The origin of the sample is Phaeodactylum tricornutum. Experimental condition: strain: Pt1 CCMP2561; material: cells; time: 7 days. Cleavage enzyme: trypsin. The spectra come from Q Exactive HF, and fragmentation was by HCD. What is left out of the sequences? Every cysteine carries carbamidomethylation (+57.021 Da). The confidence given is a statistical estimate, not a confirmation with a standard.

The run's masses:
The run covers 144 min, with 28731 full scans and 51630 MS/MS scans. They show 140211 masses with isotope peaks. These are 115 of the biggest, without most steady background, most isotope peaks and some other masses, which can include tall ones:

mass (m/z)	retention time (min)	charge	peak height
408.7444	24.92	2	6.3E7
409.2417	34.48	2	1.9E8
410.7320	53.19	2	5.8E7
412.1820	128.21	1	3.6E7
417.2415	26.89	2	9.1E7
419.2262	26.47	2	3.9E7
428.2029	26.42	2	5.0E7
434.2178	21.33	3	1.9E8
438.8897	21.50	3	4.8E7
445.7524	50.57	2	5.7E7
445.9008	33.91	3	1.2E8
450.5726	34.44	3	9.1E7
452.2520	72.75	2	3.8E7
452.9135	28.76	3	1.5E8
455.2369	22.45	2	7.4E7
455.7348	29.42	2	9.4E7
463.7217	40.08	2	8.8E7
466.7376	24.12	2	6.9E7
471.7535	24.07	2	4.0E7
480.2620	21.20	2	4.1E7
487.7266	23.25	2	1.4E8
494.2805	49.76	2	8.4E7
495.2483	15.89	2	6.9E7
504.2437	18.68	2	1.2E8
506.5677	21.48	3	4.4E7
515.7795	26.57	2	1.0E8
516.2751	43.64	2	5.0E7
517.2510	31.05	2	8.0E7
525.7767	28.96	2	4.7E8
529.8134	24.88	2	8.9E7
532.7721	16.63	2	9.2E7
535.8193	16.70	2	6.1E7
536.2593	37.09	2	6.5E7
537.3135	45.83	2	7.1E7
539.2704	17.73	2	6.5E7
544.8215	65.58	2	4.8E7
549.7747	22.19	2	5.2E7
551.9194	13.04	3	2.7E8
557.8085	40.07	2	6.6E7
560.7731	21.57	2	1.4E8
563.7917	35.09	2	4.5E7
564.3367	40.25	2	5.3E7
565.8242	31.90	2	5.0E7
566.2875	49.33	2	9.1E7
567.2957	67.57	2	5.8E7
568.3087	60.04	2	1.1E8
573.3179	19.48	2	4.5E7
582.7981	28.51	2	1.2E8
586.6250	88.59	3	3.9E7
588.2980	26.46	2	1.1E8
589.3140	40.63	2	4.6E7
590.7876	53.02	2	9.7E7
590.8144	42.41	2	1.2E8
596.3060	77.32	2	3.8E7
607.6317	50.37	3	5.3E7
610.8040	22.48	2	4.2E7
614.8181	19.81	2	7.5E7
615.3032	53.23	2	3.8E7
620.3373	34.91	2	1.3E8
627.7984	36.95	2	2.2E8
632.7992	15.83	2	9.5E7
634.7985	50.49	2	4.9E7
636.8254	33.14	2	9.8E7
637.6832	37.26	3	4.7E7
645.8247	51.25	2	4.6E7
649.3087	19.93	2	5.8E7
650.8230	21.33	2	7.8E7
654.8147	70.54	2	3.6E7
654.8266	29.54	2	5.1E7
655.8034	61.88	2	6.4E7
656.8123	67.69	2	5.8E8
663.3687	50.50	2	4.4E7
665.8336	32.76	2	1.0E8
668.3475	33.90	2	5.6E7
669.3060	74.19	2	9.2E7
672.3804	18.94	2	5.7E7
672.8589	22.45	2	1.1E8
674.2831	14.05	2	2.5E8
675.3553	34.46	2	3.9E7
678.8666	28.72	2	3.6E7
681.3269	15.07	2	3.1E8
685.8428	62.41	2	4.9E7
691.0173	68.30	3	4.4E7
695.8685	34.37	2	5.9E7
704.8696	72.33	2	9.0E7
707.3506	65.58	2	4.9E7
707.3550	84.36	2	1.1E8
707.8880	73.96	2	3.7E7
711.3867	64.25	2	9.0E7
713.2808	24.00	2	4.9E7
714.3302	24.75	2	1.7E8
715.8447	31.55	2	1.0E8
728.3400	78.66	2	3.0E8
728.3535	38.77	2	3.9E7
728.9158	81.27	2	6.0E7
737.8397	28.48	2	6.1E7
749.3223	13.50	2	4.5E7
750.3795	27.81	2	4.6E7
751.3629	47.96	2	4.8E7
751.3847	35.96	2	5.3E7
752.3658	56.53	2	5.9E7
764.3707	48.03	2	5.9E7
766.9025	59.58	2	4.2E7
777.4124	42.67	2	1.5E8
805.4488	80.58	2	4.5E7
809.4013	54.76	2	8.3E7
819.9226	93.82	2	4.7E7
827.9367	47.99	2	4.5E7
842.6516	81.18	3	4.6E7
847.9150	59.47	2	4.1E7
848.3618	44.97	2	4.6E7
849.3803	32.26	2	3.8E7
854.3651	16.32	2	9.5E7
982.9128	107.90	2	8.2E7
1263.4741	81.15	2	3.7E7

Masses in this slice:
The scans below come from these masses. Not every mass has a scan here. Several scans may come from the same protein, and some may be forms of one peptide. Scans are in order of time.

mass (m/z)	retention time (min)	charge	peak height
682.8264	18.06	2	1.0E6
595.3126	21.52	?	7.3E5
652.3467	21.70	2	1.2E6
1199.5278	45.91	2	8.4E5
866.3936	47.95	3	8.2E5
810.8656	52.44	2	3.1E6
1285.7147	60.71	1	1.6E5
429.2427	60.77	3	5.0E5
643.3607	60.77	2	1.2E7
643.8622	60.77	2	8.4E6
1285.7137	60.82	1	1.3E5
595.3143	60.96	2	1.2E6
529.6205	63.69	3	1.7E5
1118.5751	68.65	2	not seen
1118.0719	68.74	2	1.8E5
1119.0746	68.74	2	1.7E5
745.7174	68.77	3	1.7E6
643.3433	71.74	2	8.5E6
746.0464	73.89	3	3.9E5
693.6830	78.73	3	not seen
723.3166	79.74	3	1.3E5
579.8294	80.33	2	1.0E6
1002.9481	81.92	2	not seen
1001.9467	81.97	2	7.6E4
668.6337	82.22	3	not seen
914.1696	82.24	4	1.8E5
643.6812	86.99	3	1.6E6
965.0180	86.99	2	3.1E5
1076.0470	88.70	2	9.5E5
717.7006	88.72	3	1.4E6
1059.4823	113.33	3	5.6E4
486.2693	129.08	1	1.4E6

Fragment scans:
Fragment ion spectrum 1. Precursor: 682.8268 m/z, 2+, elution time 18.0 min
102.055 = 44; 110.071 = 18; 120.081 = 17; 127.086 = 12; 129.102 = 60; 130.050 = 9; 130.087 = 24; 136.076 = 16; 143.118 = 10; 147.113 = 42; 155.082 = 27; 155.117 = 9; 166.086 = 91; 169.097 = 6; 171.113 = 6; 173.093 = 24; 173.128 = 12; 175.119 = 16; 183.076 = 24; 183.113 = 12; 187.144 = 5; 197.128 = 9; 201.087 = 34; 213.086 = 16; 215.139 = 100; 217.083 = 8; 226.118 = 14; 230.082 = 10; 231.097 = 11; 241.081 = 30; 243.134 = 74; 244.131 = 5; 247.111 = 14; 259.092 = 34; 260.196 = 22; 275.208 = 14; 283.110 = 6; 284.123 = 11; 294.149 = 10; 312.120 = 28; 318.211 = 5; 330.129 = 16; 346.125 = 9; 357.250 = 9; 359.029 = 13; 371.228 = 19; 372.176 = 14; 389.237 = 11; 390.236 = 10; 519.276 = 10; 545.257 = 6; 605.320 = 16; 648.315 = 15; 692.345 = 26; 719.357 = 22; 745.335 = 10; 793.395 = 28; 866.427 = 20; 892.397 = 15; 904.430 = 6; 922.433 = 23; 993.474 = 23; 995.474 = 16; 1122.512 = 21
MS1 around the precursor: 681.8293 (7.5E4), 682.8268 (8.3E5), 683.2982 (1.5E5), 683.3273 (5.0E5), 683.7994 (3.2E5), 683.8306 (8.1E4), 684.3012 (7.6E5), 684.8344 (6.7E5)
Peak annotations: 147.113 is y1, 260.196 is y2, 389.237 is y3, 605.320 is y5, 692.345 is y6, 793.395 is y7, 922.433 is y8, 993.474 is y9, 1122.512 is y10, 243.134 is b2, 372.176 is b3, 129.102 is y1-H2O, 130.087 is y1-NH3, 371.228 is y3-H2O, 904.430 is y8-H2O, 215.139 is a2, 312.120 is int(EEA-H2O), 330.129 is int(EEA), 346.125 is int(SEE), 102.055 is immonium E
Peptide candidates:
1) LEEAETSSEELK, probability 0.99
Source protein: Uncharacterized protein (PHATRDRAFT_49279, B7GA30)

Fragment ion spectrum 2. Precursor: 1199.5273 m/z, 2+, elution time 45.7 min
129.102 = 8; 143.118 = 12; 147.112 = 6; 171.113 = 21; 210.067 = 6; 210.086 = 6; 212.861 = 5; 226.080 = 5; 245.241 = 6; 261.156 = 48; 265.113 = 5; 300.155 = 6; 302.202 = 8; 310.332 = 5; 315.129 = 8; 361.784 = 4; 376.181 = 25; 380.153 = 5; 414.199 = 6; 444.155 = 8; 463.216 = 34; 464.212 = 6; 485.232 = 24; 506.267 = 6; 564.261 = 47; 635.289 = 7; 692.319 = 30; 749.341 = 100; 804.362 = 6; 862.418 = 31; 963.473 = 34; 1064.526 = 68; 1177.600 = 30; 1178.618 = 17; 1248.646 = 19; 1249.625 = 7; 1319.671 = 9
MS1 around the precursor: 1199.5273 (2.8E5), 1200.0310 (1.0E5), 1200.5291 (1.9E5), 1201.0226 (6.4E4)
Peak annotations: 147.112 is y1, 261.156 is y3, 376.181 is y4, 463.216 is y5, 564.261 is y6, 635.289 is y7, 692.319 is y8, 749.341 is y9, 862.418 is y10, 963.473 is y11, 1064.526 is y12, 1177.600 is y13, 1248.646 is y14, 1319.671 is y15, 171.113 is b2, 300.155 is b3, 414.199 is b4, 485.232 is b5, 129.102 is y1-H2O, 143.118 is a2, 315.129 is int(ENA)
Peptide candidates:
1) AVENAM(ox)DGCDAAITTLGGATSDGGK, probability 0.99
Source protein: NAD(P)-binding domain-containing protein (PHATRDRAFT_26382, B7FVE3)

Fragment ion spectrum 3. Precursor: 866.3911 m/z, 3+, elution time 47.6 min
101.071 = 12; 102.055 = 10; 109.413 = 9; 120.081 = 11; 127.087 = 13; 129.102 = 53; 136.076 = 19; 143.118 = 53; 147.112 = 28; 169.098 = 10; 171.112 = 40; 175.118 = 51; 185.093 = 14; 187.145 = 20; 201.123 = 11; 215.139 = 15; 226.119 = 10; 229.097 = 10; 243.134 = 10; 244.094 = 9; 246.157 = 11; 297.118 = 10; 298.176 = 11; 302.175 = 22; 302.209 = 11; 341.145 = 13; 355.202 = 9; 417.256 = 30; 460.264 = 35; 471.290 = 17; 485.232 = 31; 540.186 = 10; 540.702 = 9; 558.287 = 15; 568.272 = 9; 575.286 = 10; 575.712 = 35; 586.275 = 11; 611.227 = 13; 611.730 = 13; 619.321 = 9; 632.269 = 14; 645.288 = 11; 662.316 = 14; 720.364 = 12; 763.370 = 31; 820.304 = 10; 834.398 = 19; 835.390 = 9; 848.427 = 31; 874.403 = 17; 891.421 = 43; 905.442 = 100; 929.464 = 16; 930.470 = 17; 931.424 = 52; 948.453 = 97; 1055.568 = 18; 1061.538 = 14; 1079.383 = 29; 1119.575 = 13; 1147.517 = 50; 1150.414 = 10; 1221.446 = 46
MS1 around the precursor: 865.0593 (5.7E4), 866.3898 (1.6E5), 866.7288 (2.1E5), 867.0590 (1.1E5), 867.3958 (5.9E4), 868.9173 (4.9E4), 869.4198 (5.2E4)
Against scan 2, the neutral mass is about 199.11 Da heavier. Recurring here: scan 2's b2 and b5. Shifted by that mass: scan 2's y3 to 460.264 (y4 here), y4 to 575.286 (y5 here), y5 to 662.316 (y6 here), y6 to 763.370 (y7 here), y7 to 834.398 (y8 here).
Peak annotations: 175.118 is y1, 460.264 is y4, 575.286 is y5, 662.316 is y6, 763.370 is y7, 834.398 is y8, 891.421 is y9, 948.453 is y10, 1061.538 is y11, 171.112 is b2, 485.232 is b5, 632.269 is b6, 1079.383 is b10, 1150.414 is b11, 1221.446 is b12, 645.288 is y6-NH3, 874.403 is y9-NH3, 931.424 is y10-NH3, 568.272 is b6-CH4SO, 143.118 is a2, 187.145 is int(IT-CO), 215.139 is int(IT), 244.094 is int(EN), 102.055 is immonium E
Peptide candidates:
1) AVENAM(ox)DGCDAAITTLGGATSDGGK(carb)R, probability 0.90
Source protein: NAD(P)-binding domain-containing protein (PHATRDRAFT_26382, B7FVE3)

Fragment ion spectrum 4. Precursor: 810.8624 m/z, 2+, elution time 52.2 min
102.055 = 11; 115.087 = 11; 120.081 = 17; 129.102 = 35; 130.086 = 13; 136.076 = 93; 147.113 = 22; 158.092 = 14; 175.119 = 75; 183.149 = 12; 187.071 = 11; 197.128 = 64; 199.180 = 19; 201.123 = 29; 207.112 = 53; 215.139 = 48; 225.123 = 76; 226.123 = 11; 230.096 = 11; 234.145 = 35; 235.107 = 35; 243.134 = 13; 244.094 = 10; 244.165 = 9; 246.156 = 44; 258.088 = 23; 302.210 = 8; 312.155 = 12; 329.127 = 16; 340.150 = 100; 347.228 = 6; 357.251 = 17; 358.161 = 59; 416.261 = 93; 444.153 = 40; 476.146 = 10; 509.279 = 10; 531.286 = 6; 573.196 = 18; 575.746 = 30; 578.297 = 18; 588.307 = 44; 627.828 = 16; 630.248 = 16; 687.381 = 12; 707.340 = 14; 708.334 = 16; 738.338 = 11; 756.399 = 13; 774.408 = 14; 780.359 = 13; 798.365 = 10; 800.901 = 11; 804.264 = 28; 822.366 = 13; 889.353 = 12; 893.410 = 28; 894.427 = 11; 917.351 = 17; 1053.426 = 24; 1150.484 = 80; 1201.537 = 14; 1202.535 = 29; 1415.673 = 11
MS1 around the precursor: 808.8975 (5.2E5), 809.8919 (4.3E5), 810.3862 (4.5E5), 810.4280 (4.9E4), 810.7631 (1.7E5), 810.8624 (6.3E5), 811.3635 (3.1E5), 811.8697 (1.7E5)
Peak annotations: 147.113 is y1, 234.145 is y2, 347.228 is y3, 578.297 is y5, 707.340 is y6, 822.366 is y7, 893.410 is y8, 1053.426 is y9, 1150.484 is y10, 575.746 is y10^2+, 243.134 is b2, 358.161 is b3, 129.102 is y1-H2O, 130.086 is y1-NH3, 225.123 is b2-H2O, 340.150 is b3-H2O, 102.055 is a1, 215.139 is a2, 329.127 is int(PCA), 444.153 is int(PCAD), 476.146 is int(CADE), 573.196 is int(PCADE)
Peptide candidates:
1) ELDLPCADECAISK, probability 0.99
Source protein: fructose-bisphosphate aldolase (FbaC2, Q84X64)

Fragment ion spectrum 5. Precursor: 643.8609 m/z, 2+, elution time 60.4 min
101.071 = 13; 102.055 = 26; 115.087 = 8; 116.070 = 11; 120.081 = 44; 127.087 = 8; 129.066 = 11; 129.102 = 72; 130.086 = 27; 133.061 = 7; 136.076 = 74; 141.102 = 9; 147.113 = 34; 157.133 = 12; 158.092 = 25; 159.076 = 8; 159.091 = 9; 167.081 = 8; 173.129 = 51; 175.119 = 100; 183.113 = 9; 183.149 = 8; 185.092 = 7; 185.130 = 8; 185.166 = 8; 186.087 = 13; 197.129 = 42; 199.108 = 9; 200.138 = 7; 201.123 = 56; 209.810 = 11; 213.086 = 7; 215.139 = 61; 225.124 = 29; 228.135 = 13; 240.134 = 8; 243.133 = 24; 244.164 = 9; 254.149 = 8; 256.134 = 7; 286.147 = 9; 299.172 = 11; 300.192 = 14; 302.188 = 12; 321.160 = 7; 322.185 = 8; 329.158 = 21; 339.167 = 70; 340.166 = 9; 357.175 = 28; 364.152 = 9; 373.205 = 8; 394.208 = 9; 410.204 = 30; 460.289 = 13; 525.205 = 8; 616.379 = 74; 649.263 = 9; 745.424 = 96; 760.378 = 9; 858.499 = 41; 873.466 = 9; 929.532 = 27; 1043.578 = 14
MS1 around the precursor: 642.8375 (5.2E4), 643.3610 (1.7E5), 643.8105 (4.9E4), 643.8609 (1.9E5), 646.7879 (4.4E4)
Peak annotations: 175.119 is y1, 460.289 is y4, 616.379 is y6, 745.424 is y7, 858.499 is y8, 929.532 is y9, 1043.578 is y10, 243.133 is b2, 357.175 is b3, 158.092 is y1-NH3, 225.124 is b2-H2O, 339.167 is b3-H2O, 410.204 is b4-H2O, 102.055 is a1, 215.139 is a2, 157.133 is int(AI-CO), 173.129 is int(VT-CO), 183.113 is int(VT-H2O), 185.130 is int(AI), 186.087 is int(NA), 200.138 is int(LN-CO), 201.123 is int(VT), 228.135 is int(LN), 299.172 is int(LNA)
Peptide candidates:
1) ELNAIEGVTAIR at M+1, probability 0.99
Source protein: NAD(P)-binding domain-containing protein (PHATRDRAFT_26382, B7FVE3)

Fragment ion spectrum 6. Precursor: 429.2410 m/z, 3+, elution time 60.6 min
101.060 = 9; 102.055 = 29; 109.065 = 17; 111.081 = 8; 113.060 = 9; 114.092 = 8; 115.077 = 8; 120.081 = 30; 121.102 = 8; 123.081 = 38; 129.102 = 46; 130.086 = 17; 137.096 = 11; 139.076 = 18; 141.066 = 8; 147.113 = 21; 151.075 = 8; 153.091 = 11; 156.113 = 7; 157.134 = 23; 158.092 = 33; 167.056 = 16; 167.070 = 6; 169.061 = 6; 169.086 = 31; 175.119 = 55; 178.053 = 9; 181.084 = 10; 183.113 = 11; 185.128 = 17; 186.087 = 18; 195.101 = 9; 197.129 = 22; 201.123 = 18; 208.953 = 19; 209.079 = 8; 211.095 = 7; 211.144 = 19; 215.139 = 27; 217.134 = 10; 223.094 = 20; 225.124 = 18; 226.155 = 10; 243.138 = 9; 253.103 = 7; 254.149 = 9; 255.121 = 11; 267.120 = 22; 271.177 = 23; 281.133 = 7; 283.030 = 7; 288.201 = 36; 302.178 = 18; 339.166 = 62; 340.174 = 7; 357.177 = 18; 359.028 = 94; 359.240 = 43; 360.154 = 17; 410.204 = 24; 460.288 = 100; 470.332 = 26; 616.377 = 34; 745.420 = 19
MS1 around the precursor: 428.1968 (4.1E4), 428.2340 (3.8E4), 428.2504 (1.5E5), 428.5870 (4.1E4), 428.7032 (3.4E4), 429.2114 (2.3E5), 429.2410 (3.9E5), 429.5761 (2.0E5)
Peak annotations: 175.119 is y1, 288.201 is y2, 359.240 is y3, 460.288 is y4, 616.377 is y6, 745.420 is y7, 357.177 is b3, 158.092 is y1-NH3, 271.177 is y2-NH3, 225.124 is b2-H2O, 339.166 is b3-H2O, 410.204 is b4-H2O, 102.055 is a1, 215.139 is a2, 157.134 is int(AI-CO), 183.113 is int(VT-H2O), 185.128 is int(AI), 186.087 is int(NA), 201.123 is int(VT)
Peptide candidates:
1) ELNAIEGVTAIR, probability 0.99
Source protein: NAD(P)-binding domain-containing protein (PHATRDRAFT_26382, B7FVE3)

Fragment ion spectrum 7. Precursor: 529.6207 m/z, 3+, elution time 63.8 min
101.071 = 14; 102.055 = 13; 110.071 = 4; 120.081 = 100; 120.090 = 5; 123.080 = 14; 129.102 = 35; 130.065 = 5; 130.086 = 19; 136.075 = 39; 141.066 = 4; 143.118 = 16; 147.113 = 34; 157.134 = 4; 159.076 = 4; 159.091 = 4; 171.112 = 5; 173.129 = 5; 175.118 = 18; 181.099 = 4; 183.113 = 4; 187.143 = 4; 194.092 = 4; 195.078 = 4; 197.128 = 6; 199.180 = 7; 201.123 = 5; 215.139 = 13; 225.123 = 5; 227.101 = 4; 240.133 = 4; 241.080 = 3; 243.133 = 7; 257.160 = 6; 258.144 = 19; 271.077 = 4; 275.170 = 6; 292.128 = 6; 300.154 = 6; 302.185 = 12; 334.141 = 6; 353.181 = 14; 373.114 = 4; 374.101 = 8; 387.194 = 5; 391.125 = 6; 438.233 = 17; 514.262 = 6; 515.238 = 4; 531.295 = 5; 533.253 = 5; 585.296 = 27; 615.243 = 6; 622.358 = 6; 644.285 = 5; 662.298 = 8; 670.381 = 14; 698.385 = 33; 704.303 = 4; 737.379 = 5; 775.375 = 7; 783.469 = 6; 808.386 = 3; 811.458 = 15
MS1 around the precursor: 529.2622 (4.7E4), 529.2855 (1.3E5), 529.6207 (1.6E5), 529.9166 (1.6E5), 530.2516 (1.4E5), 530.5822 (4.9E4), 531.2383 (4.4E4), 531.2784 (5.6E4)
Peak annotations: 147.113 is y1, 533.253 is y4, 662.298 is y5, 775.375 is y6, 514.262 is b4, 585.296 is b5, 698.385 is b6, 811.458 is b7, 129.102 is y1-H2O, 130.086 is y1-NH3, 258.144 is y2-H2O, 387.194 is y3-NH3, 515.238 is y4-H2O, 644.285 is y5-H2O, 670.381 is a6, 783.469 is a7, 101.071 is immonium Q, 102.055 is immonium E
Peptide candidates:
1) DRLEALLLEEQEK at M+1, probability 0.95
Source protein: Uncharacterized protein (PHATRDRAFT_49279, B7GA30)

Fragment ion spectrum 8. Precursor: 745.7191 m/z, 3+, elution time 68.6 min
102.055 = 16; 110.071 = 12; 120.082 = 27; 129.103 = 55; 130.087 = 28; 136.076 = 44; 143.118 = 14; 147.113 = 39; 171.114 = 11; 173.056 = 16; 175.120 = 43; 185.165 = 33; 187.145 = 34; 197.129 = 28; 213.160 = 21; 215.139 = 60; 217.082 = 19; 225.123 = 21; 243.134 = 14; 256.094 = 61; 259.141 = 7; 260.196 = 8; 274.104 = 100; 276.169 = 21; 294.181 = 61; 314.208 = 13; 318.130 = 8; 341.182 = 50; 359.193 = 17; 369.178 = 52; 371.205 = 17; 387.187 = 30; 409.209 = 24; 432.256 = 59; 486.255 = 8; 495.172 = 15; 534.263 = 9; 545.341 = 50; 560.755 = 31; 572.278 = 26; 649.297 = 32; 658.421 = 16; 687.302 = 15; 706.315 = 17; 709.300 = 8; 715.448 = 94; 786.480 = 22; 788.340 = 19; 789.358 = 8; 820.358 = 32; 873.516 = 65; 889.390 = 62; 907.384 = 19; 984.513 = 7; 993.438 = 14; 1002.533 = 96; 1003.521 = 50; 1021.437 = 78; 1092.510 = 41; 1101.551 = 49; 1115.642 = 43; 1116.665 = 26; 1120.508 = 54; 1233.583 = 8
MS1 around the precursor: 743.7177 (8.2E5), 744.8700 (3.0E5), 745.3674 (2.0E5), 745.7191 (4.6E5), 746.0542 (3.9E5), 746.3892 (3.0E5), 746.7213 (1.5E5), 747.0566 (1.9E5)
Peak annotations: 175.120 is y1, 276.169 is y2, 432.256 is y4, 545.341 is y5, 658.421 is y6, 715.448 is y7, 786.480 is y8, 873.516 is y9, 1115.642 is y11, 371.205 is b3, 534.263 is b4, 649.297 is b5, 706.315 is b6, 820.358 is b7, 907.384 is b8, 1021.437 is b9, 1120.508 is b10, 560.755 is b10^2+, 1233.583 is b11, 789.358 is b15^2+, 259.141 is y2-NH3, 889.390 is b8-H2O, 993.438 is a9, 1092.510 is a10, 102.055 is immonium E, 136.076 is immonium Y
Peptide candidates:
1) RVDYDGNSNVIESAGILGVTR, probability 0.99
Source protein: NAD(P)-binding domain-containing protein (PHATRDRAFT_26382, B7FVE3)

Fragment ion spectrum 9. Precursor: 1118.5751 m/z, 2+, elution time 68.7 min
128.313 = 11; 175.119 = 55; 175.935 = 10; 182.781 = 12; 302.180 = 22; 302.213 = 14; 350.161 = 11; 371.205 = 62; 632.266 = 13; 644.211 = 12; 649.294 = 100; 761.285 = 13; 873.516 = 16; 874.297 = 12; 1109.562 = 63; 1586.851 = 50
Peak annotations: 175.119 is y1, 873.516 is y9, 1586.851 is y16, 371.205 is b3, 649.294 is b5, 632.266 is b5-NH3, 1109.562 is parent-NH3^2+
Peptide candidates:
1) RVDYDGNSNVIESAGILGVTR at M+1, probability 0.60
2) something unlisted, probability 0.40
Source protein: NAD(P)-binding domain-containing protein (PHATRDRAFT_26382, B7FVE3), if the peptide is right

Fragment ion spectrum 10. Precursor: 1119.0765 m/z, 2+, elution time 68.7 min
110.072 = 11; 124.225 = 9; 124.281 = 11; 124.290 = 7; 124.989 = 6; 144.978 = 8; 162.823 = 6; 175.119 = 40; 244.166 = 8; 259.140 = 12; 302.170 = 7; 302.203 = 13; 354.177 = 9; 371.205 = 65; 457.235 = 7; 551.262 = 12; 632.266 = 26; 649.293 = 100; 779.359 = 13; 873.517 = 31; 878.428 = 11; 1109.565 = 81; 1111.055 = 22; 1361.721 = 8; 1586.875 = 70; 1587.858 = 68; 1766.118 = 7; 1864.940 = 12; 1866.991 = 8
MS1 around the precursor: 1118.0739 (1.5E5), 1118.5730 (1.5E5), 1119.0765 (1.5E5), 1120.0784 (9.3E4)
Peak annotations: 175.119 is y1, 873.517 is y9, 1864.940 is y18, 371.205 is b3, 649.293 is b5, 259.140 is y2-NH3, 354.177 is b3-NH3, 632.266 is b5-NH3, 1109.565 is parent-NH3^2+
Peptide candidates:
1) RVDYDGNSNVIESAGILGVTR at M+2, probability 0.60
2) something unlisted, probability 0.40
Source protein: NAD(P)-binding domain-containing protein (PHATRDRAFT_26382, B7FVE3), if the peptide is right

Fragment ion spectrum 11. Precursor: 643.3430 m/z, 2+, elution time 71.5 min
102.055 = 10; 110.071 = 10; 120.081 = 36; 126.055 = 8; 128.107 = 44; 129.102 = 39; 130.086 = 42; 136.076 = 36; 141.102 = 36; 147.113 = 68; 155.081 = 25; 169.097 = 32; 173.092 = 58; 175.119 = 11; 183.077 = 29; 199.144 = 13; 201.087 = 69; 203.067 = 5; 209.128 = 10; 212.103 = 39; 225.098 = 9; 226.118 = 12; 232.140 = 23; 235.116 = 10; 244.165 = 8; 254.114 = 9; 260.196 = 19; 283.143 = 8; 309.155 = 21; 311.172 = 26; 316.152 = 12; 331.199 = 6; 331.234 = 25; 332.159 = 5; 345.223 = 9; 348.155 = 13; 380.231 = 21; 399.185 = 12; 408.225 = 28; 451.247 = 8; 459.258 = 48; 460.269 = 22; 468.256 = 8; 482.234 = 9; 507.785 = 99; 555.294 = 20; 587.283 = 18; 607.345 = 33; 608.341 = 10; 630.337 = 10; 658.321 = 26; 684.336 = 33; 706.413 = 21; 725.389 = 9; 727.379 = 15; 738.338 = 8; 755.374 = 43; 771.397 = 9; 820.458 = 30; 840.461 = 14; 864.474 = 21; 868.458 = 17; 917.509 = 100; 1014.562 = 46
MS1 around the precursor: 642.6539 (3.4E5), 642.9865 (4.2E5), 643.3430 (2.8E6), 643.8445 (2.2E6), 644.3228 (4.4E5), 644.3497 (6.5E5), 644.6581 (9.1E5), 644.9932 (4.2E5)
Peak annotations: 147.113 is y1, 260.196 is y2, 331.234 is y3, 607.345 is y5, 706.413 is y6, 820.458 is y7, 917.509 is y8, 459.258 is y8^2+, 1014.562 is y9, 507.785 is y9^2+, 201.087 is b2, 129.102 is y1-H2O, 130.086 is y1-NH3, 183.077 is b2-H2O, 254.114 is b3-H2O, 102.055 is a1, 173.092 is a2, 141.102 is int(AP-CO), 169.097 is int(AP), 212.103 is int(PN), 309.155 is int(PPN), 311.172 is int(PNV), 348.155 is int(FEA), 408.225 is int(PPNV), 555.294 is int(PPNVF), 587.283 is int(PNVFE), 658.321 is int(PNVFEA), 684.336 is int(PPNVFE), 120.081 is immonium F
Peptide candidates:
1) EAAPPNVFEALK, probability 0.99
Source protein: NAD(P)-binding domain-containing protein (PHATRDRAFT_26382, B7FVE3)

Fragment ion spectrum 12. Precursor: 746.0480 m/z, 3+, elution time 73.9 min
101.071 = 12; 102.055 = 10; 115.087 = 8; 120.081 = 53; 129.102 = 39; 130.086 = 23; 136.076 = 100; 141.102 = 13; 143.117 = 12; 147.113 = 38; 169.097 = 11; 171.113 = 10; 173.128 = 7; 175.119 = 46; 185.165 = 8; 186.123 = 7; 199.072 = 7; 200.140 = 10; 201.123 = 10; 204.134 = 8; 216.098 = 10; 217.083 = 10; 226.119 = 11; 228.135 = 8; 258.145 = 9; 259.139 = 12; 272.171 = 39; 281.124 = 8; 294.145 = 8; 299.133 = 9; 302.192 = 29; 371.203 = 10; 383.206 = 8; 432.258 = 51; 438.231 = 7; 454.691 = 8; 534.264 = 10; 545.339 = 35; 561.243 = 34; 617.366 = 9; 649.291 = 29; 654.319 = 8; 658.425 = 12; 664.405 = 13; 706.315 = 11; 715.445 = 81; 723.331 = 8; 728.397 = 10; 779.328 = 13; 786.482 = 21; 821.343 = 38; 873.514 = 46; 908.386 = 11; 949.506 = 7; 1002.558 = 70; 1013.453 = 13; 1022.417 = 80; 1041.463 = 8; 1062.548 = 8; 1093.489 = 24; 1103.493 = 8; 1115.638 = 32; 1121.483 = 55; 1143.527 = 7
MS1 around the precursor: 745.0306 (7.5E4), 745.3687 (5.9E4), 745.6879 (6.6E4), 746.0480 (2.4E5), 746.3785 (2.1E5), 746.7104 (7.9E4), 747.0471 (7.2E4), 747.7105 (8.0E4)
Compared with scan 8, the neutral mass is about 0.99 Da heavier. The peaks in common include that scan's y1, y4, y5, y6, y7, y8, y9 and y11. Shifted by that mass, divided by the ion's charge: scan 8's b7 to 821.343, b9 to 1022.417, b10 to 1121.483, b10^2+ to 561.243.
Peak annotations: 175.119 is y1, 432.258 is y4, 545.339 is y5, 658.425 is y6, 715.445 is y7, 786.482 is y8, 873.514 is y9, 1002.558 is y10, 1115.638 is y11, 371.203 is b3, 534.264 is b4, 649.291 is b5, 706.315 is b6, 821.343 is b7, 454.691 is b8^2+, 1022.417 is b9, 1121.483 is b10, 561.243 is b10^2+, 259.139 is y2-NH3, 120.081 is b2-NH3^2+, 1093.489 is a10, 143.117 is int(GI-CO), 171.113 is int(GI), 173.128 is int(VT-CO), 199.072 is int(ES-H2O), 201.123 is int(VT), 216.098 is int(SAG), 217.083 is int(ES), 258.145 is int(GVT), 102.055 is immonium E, 136.076 is immonium Y
Peptide candidates:
1) RVDYDGN(deam)SNVIESAGILGVTR, probability 0.99
Source protein: NAD(P)-binding domain-containing protein (PHATRDRAFT_26382, B7FVE3)

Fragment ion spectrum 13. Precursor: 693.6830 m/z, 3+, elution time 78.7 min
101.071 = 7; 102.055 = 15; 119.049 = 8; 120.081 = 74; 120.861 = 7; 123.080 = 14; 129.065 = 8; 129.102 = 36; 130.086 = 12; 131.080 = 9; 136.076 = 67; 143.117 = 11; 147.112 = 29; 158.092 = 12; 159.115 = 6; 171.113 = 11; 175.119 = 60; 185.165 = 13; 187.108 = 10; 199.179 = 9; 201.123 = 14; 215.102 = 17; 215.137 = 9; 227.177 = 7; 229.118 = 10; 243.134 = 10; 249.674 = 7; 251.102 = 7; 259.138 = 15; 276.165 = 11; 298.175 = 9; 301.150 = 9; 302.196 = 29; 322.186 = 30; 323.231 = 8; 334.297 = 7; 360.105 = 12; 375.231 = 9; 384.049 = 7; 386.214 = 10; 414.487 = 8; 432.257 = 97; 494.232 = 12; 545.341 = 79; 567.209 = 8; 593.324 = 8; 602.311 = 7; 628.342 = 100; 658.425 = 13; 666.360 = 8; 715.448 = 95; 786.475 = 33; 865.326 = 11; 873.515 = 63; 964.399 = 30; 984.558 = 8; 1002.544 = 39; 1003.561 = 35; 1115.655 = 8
Relative to scan 8, the neutral mass is about 156.11 Da lighter. The peaks in common include scan 8's y2, y4, y5, y6, y7, y8, y9 and y11. Moved by the same mass: scan 8's b3 to 215.102 (b2 here), b9 to 865.326 (b8 here), b10 to 964.399 (b9 here).
Peak annotations: 175.119 is y1, 276.165 is y2, 375.231 is y3, 432.257 is y4, 545.341 is y5, 658.425 is y6, 715.448 is y7, 786.475 is y8, 873.515 is y9, 1002.544 is y10, 1115.655 is y11, 215.102 is b2, 865.326 is b8, 964.399 is b9, 158.092 is y1-NH3, 259.138 is y2-NH3, 984.558 is y10-H2O, 187.108 is a2, 101.071 is int(AG-CO), 129.065 is int(AG), 143.117 is int(GI-CO), 171.113 is int(GI), 199.179 is int(IL-CO), 201.123 is int(VT), 215.137 is int(IE-CO), 227.177 is int(IL), 243.134 is int(IE), 301.150 is int(SNV), 102.055 is immonium E, 136.076 is immonium Y
Peptide candidates:
1) VDYDGNSNVIESAGILGVTR, probability 0.99
Source protein: NAD(P)-binding domain-containing protein (PHATRDRAFT_26382, B7FVE3)

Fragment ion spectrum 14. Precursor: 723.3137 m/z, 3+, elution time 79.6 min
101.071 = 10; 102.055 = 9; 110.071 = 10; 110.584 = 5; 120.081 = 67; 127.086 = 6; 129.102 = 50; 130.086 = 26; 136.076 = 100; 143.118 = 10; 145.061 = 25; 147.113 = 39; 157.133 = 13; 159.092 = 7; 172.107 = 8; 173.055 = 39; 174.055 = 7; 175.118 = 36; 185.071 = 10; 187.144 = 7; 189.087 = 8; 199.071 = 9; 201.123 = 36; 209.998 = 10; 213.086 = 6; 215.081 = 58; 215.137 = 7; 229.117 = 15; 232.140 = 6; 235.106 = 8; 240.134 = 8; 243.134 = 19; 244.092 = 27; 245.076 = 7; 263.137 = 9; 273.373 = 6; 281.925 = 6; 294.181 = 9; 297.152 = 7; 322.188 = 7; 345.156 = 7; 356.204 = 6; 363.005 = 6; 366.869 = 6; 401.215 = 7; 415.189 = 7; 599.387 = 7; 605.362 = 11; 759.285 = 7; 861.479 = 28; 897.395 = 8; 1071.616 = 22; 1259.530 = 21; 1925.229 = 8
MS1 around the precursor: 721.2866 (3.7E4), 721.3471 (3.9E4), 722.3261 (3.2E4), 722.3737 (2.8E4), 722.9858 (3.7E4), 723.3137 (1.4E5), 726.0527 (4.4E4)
Peak annotations: no ion series assigned
Peptide candidates: unknown

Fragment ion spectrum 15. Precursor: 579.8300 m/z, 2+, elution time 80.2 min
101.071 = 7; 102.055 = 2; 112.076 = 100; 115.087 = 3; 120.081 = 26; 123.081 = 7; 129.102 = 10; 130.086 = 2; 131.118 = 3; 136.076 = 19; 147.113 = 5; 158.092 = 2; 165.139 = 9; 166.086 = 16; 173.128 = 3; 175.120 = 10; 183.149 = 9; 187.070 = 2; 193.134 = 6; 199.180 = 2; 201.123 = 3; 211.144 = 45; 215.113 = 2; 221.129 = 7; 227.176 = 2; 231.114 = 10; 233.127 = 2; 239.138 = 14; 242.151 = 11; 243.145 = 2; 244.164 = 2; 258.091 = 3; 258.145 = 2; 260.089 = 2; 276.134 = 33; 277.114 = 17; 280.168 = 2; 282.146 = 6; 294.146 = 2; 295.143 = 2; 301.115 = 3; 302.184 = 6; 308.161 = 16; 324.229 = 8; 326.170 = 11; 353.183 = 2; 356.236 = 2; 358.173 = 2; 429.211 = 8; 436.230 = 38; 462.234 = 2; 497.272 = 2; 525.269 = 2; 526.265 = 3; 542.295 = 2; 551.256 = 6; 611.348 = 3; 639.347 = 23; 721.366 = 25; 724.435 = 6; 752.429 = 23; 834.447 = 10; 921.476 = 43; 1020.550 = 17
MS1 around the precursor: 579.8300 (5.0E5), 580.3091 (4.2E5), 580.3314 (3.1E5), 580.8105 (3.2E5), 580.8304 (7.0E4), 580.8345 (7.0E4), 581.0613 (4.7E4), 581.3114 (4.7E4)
Peak annotations: 166.086 is y1, 294.146 is y2, 243.145 is b2, 358.173 is b3, 429.211 is b4, 526.265 is b5, 639.347 is b6, 752.429 is b7, 276.134 is y2-H2O, 277.114 is y2-NH3, 611.348 is a6, 724.435 is a7, 101.071 is immonium Q, 120.081 is immonium F
Peptide candidates:
1) KNDAPIIIQF, probability 0.99
Source protein: fructose-bisphosphate aldolase (FbaC2, Q84X64)

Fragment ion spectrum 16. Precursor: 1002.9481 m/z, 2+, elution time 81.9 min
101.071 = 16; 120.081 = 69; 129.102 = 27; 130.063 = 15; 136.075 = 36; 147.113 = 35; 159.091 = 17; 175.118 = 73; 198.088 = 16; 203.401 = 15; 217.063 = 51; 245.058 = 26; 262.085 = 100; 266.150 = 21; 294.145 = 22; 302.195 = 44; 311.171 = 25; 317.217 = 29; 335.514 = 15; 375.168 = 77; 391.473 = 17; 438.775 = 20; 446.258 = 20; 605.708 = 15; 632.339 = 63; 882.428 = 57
Peak annotations: 147.113 is y1, 317.217 is y3, 446.258 is y4, 632.339 is y5, 882.428 is y7, 262.085 is b2, 375.168 is b3, 129.102 is y1-H2O, 198.088 is b2-CH4SO, 245.058 is b2-NH3, 311.171 is b3-CH4SO, 101.071 is immonium Q, 136.075 is immonium Y, 159.091 is immonium W
Peptide candidates:
1) M(ox)NIDTDTQWSYWEGIK at M+2, probability 0.90
Source protein: fructose-bisphosphate aldolase (FbaC2, Q84X64)

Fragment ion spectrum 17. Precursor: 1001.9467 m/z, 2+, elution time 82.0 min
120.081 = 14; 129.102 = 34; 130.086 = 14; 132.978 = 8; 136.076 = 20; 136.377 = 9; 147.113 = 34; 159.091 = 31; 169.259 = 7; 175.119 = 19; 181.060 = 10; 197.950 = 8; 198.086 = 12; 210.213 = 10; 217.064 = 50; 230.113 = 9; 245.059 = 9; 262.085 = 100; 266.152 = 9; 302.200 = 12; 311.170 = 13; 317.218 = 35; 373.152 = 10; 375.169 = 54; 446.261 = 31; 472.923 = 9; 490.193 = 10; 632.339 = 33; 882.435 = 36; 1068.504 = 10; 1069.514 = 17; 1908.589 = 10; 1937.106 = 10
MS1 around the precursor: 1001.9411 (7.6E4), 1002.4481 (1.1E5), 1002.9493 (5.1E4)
Peak annotations: 147.113 is y1, 317.218 is y3, 446.261 is y4, 632.339 is y5, 882.435 is y7, 1068.504 is y8, 262.085 is b2, 375.169 is b3, 490.193 is b4, 129.102 is y1-H2O, 130.086 is y1-NH3, 198.086 is b2-CH4SO, 245.059 is b2-NH3, 311.170 is b3-CH4SO, 230.113 is int(TQ), 373.152 is int(WEG), 136.076 is immonium Y, 159.091 is immonium W
Peptide candidates:
1) M(ox)NIDTDTQWSYWEGIK, probability 0.99
Source protein: fructose-bisphosphate aldolase (FbaC2, Q84X64)

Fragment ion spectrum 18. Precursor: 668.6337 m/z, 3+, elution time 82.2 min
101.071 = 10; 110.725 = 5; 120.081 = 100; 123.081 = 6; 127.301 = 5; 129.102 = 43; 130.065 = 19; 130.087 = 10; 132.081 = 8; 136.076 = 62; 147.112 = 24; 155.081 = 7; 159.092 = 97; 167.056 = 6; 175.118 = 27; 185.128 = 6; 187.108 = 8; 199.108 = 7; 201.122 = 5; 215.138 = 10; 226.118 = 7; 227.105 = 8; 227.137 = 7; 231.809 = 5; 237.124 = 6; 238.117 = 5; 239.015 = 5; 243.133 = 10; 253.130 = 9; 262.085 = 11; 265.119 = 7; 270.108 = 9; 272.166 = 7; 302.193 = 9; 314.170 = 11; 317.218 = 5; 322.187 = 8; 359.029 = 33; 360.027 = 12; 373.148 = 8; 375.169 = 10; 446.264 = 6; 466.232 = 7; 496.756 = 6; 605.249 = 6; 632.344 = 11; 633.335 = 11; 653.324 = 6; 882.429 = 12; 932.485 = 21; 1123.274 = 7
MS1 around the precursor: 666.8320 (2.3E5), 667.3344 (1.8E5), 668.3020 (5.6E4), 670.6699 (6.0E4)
Peak annotations: 147.112 is y1, 317.218 is y3, 446.264 is y4, 632.344 is y5, 882.429 is y7, 262.085 is b2, 375.169 is b3, 129.102 is y1-H2O, 130.087 is y1-NH3, 373.148 is int(WEG), 101.071 is immonium Q, 136.076 is immonium Y, 159.092 is immonium W
Peptide candidates:
1) M(ox)NIDTDTQWSYWEGIK at M+1, probability 0.90
Source protein: fructose-bisphosphate aldolase (FbaC2, Q84X64)

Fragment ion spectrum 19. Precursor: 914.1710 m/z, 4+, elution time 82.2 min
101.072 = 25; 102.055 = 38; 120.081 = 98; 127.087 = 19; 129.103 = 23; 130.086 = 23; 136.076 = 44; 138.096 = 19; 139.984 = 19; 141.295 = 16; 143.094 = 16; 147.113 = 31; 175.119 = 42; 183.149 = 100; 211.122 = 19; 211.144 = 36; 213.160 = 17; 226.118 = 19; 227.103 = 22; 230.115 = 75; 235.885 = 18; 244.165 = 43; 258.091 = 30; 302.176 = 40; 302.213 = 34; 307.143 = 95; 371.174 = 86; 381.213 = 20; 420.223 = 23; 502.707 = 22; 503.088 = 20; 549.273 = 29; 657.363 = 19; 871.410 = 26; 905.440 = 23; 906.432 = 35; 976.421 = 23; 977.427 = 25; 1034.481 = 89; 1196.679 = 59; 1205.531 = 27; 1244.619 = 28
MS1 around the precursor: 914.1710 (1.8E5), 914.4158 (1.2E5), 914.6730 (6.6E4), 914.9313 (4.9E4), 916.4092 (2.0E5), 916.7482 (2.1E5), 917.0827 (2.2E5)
Peak annotations: 147.113 is y1, 307.143 is y2, 420.223 is y3, 549.273 is y4, 905.440 is y7, 1034.481 is y8, 1244.619 is y10, 502.707 is b8^2+, 129.103 is y1-H2O, 130.086 is y1-NH3, 101.072 is immonium Q, 102.055 is immonium E, 120.081 is immonium F, 136.076 is immonium Y
Peptide candidates:
1) YYEQHGEPLFSSHM(ox)IDLSEEPIEENIEICK at M+1, probability 0.85
2) something unlisted, probability 0.15
Source protein: fructose-bisphosphate aldolase (FbaC2, Q84X64)

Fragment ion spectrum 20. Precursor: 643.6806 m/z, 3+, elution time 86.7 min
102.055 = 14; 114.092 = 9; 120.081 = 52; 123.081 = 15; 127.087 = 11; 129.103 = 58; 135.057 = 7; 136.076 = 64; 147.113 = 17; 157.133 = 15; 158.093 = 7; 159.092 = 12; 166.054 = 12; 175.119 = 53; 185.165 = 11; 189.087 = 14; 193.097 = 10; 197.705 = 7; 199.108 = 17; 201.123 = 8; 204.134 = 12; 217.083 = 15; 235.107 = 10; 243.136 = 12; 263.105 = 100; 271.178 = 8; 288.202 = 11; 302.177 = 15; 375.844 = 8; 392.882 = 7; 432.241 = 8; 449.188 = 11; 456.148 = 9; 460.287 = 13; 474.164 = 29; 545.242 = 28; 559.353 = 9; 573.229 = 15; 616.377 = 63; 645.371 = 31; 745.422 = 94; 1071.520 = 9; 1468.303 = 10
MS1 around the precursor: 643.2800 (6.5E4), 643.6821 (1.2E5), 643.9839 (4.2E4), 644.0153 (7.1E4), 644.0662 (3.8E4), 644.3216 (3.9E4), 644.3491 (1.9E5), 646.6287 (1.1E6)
Relative to scan 6, the neutral mass is about 643.32 Da heavier. Recurring here: that scan's y1, y2, y4, y6 and y7.
Peak annotations: 175.119 is y1, 288.202 is y2, 460.287 is y4, 559.353 is y5, 616.377 is y6, 745.422 is y7, 217.083 is b2, 1071.520 is b10, 158.093 is y1-NH3, 271.178 is y2-NH3, 189.087 is a2, 102.055 is immonium E
Peptide candidates:
1) SEDALKELNAIEGVTAIR, probability 0.90
Source protein: NAD(P)-binding domain-containing protein (PHATRDRAFT_26382, B7FVE3)

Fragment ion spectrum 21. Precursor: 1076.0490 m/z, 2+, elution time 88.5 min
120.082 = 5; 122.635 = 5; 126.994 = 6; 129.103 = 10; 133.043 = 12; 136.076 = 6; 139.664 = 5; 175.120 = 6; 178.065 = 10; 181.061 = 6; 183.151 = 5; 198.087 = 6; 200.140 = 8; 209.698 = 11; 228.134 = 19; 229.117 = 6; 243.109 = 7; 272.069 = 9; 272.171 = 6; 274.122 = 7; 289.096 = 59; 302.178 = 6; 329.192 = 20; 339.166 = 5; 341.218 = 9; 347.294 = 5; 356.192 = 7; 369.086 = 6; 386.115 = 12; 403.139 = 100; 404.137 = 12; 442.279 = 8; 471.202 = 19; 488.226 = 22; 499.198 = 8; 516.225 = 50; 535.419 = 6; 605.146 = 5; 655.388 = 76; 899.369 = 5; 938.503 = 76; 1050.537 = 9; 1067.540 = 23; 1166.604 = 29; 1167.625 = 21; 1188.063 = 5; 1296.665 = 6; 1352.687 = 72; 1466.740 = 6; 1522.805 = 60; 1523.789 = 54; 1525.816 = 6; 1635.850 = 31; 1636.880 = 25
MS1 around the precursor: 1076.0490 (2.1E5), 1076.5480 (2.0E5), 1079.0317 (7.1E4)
Peak annotations: 175.120 is y1, 272.171 is y2, 329.192 is y3, 442.279 is y4, 655.388 is y6, 938.503 is y9, 1067.540 is y10, 1166.604 is y11, 1352.687 is y13, 1522.805 is y15, 1635.850 is y16, 289.096 is b2, 403.139 is b3, 516.225 is b4, 1050.537 is y10-NH3, 272.069 is b2-NH3, 386.115 is b3-NH3, 499.198 is b4-NH3, 133.043 is a1, 488.226 is a4, 200.140 is int(NI-CO), 228.134 is int(NI), 229.117 is int(EV), 243.109 is int(QN), 341.218 is int(NIL), 356.192 is int(QNI)
Peptide candidates:
1) CQNILGLGEVEPADNVLGPR, probability 0.99
Source protein: fructose-bisphosphate aldolase (FbaC2, Q84X64)

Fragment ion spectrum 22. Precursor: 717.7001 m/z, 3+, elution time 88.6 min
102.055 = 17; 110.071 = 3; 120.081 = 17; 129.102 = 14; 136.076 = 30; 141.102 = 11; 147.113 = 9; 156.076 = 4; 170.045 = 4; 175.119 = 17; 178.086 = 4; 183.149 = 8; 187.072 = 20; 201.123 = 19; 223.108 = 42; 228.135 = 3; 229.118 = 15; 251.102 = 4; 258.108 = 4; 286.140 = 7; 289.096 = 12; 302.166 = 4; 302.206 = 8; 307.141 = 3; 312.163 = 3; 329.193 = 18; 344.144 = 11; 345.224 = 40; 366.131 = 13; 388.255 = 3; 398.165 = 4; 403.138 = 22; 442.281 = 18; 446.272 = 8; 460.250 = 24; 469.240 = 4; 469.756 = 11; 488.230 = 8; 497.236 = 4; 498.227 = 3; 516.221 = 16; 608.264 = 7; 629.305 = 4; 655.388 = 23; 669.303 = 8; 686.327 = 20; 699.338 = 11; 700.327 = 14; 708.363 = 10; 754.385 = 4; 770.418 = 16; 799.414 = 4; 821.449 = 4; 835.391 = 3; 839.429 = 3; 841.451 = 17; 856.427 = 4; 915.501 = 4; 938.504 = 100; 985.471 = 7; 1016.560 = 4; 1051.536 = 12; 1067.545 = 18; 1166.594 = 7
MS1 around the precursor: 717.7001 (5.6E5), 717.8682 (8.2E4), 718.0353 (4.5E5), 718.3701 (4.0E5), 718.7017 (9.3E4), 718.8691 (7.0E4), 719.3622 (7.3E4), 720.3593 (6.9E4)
The same neutral mass as scan 21, in a different charge state and at about the same time. Shared peaks include scan 21's b3, b4, y1, y3, y4, y6, y9 and y10.
Peak annotations: 175.119 is y1, 329.193 is y3, 442.281 is y4, 655.388 is y6, 770.418 is y7, 841.451 is y8, 938.504 is y9, 469.756 is y9^2+, 1067.545 is y10, 289.096 is b2, 403.138 is b3, 516.221 is b4, 629.305 is b5, 686.327 is b6, 799.414 is b7, 856.427 is b8, 985.471 is b9, 312.163 is y3-NH3, 669.303 is b6-NH3, 488.230 is a4, 187.072 is int(GE), 201.123 is int(EV-CO), 228.135 is int(NI), 229.118 is int(EV), 286.140 is int(GEV), 398.165 is int(PADN), 497.236 is int(PADNV), 102.055 is immonium E
Peptide candidates:
1) CQNILGLGEVEPADNVLGPR, probability 0.99
Source protein: fructose-bisphosphate aldolase (FbaC2, Q84X64)

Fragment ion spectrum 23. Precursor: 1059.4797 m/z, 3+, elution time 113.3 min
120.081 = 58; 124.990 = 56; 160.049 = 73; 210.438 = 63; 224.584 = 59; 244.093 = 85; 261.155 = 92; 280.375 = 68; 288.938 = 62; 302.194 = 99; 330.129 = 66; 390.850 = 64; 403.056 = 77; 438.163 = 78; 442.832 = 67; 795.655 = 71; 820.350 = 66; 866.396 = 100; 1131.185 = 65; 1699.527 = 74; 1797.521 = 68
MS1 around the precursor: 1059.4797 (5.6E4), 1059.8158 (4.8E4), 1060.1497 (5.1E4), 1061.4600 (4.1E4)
Peak annotations: 261.155 is y3, 244.093 is b3, 120.081 is immonium F
Peptide candidates:
1) GDAFEQKAVENAM(ox)DGCDAAITTLGGATSDGGK at M+3, probability 0.30
2) something unlisted, probability 0.70
Source protein: NAD(P)-binding domain-containing protein (PHATRDRAFT_26382, B7FVE3), if the peptide is right

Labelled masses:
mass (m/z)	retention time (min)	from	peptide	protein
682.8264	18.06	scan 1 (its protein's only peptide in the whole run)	LEEAETSSEELK	Uncharacterized protein (B7GA30) (rests on one peptide)
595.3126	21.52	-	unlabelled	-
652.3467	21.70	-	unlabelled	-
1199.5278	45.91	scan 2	AVENAM(ox)DGCDAAITTLGGATSDGGK	NAD(P)-binding domain-containing protein (B7FVE3)
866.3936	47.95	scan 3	AVENAM(ox)DGCDAAITTLGGATSDGGK(carb)R	NAD(P)-binding domain-containing protein (B7FVE3)
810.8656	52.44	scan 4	ELDLPCADECAISK	FbaC2
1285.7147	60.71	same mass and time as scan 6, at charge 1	ELNAIEGVTAIR	NAD(P)-binding domain-containing protein (B7FVE3)
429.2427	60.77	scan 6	ELNAIEGVTAIR	NAD(P)-binding domain-containing protein (B7FVE3)
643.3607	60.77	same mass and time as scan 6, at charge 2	ELNAIEGVTAIR	NAD(P)-binding domain-containing protein (B7FVE3)
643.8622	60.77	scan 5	ELNAIEGVTAIR at M+1	NAD(P)-binding domain-containing protein (B7FVE3)
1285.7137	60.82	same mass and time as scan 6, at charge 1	ELNAIEGVTAIR	NAD(P)-binding domain-containing protein (B7FVE3)
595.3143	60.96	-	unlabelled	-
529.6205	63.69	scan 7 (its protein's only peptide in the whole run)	DRLEALLLEEQEK at M+1	Uncharacterized protein (B7GA30) (rests on one peptide)
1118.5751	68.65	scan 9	RVDYDGNSNVIESAGILGVTR at M+1 (uncertain)	NAD(P)-binding domain-containing protein (B7FVE3), if the peptide is right
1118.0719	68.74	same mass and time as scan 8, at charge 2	RVDYDGNSNVIESAGILGVTR	NAD(P)-binding domain-containing protein (B7FVE3)
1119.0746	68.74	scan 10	RVDYDGNSNVIESAGILGVTR at M+2 (uncertain)	NAD(P)-binding domain-containing protein (B7FVE3), if the peptide is right
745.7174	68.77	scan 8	RVDYDGNSNVIESAGILGVTR	NAD(P)-binding domain-containing protein (B7FVE3)
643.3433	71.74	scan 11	EAAPPNVFEALK	NAD(P)-binding domain-containing protein (B7FVE3)
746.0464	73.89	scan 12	RVDYDGN(deam)SNVIESAGILGVTR	NAD(P)-binding domain-containing protein (B7FVE3)
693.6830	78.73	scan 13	VDYDGNSNVIESAGILGVTR	NAD(P)-binding domain-containing protein (B7FVE3)
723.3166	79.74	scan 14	unlabelled	-
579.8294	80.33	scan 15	KNDAPIIIQF	FbaC2
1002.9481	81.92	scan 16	M(ox)NIDTDTQWSYWEGIK at M+2	FbaC2
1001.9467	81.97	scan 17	M(ox)NIDTDTQWSYWEGIK	FbaC2
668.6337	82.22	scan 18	M(ox)NIDTDTQWSYWEGIK at M+1	FbaC2
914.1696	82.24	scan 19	YYEQHGEPLFSSHM(ox)IDLSEEPIEENIEICK at M+1	FbaC2
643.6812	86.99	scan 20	SEDALKELNAIEGVTAIR	NAD(P)-binding domain-containing protein (B7FVE3)
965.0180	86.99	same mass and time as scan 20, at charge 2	SEDALKELNAIEGVTAIR	NAD(P)-binding domain-containing protein (B7FVE3)
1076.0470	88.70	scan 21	CQNILGLGEVEPADNVLGPR	FbaC2
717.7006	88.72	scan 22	CQNILGLGEVEPADNVLGPR	FbaC2
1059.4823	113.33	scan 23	GDAFEQKAVENAM(ox)DGCDAAITTLGGATSDGGK at M+3 (only a guess)	NAD(P)-binding domain-containing protein (B7FVE3), if the peptide is right
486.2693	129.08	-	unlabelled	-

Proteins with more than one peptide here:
- Scans 1 and 7: 2 peptides of Uncharacterized protein (PHATRDRAFT_49279, B7GA30). These scans cover residues 156-168 and 176-187 of its 331 residues.
- Scans 2, 3, 5, 6, 8, 11, 12, 13 and 20: 7 peptides of NAD(P)-binding domain-containing protein (PHATRDRAFT_26382, B7FVE3). These scans cover residues 76-93, 101-146 and 160-171 of its 267 residues. Scans 9, 10 and 23 may belong here too.
- Scans 4, 15, 16, 17, 18, 19, 21 and 22: 5 peptides of fructose-bisphosphate aldolase (FbaC2, Q84X64). These scans cover residues 43-56, 108-117, 185-214, 345-360 and 414-433 of its 439 residues.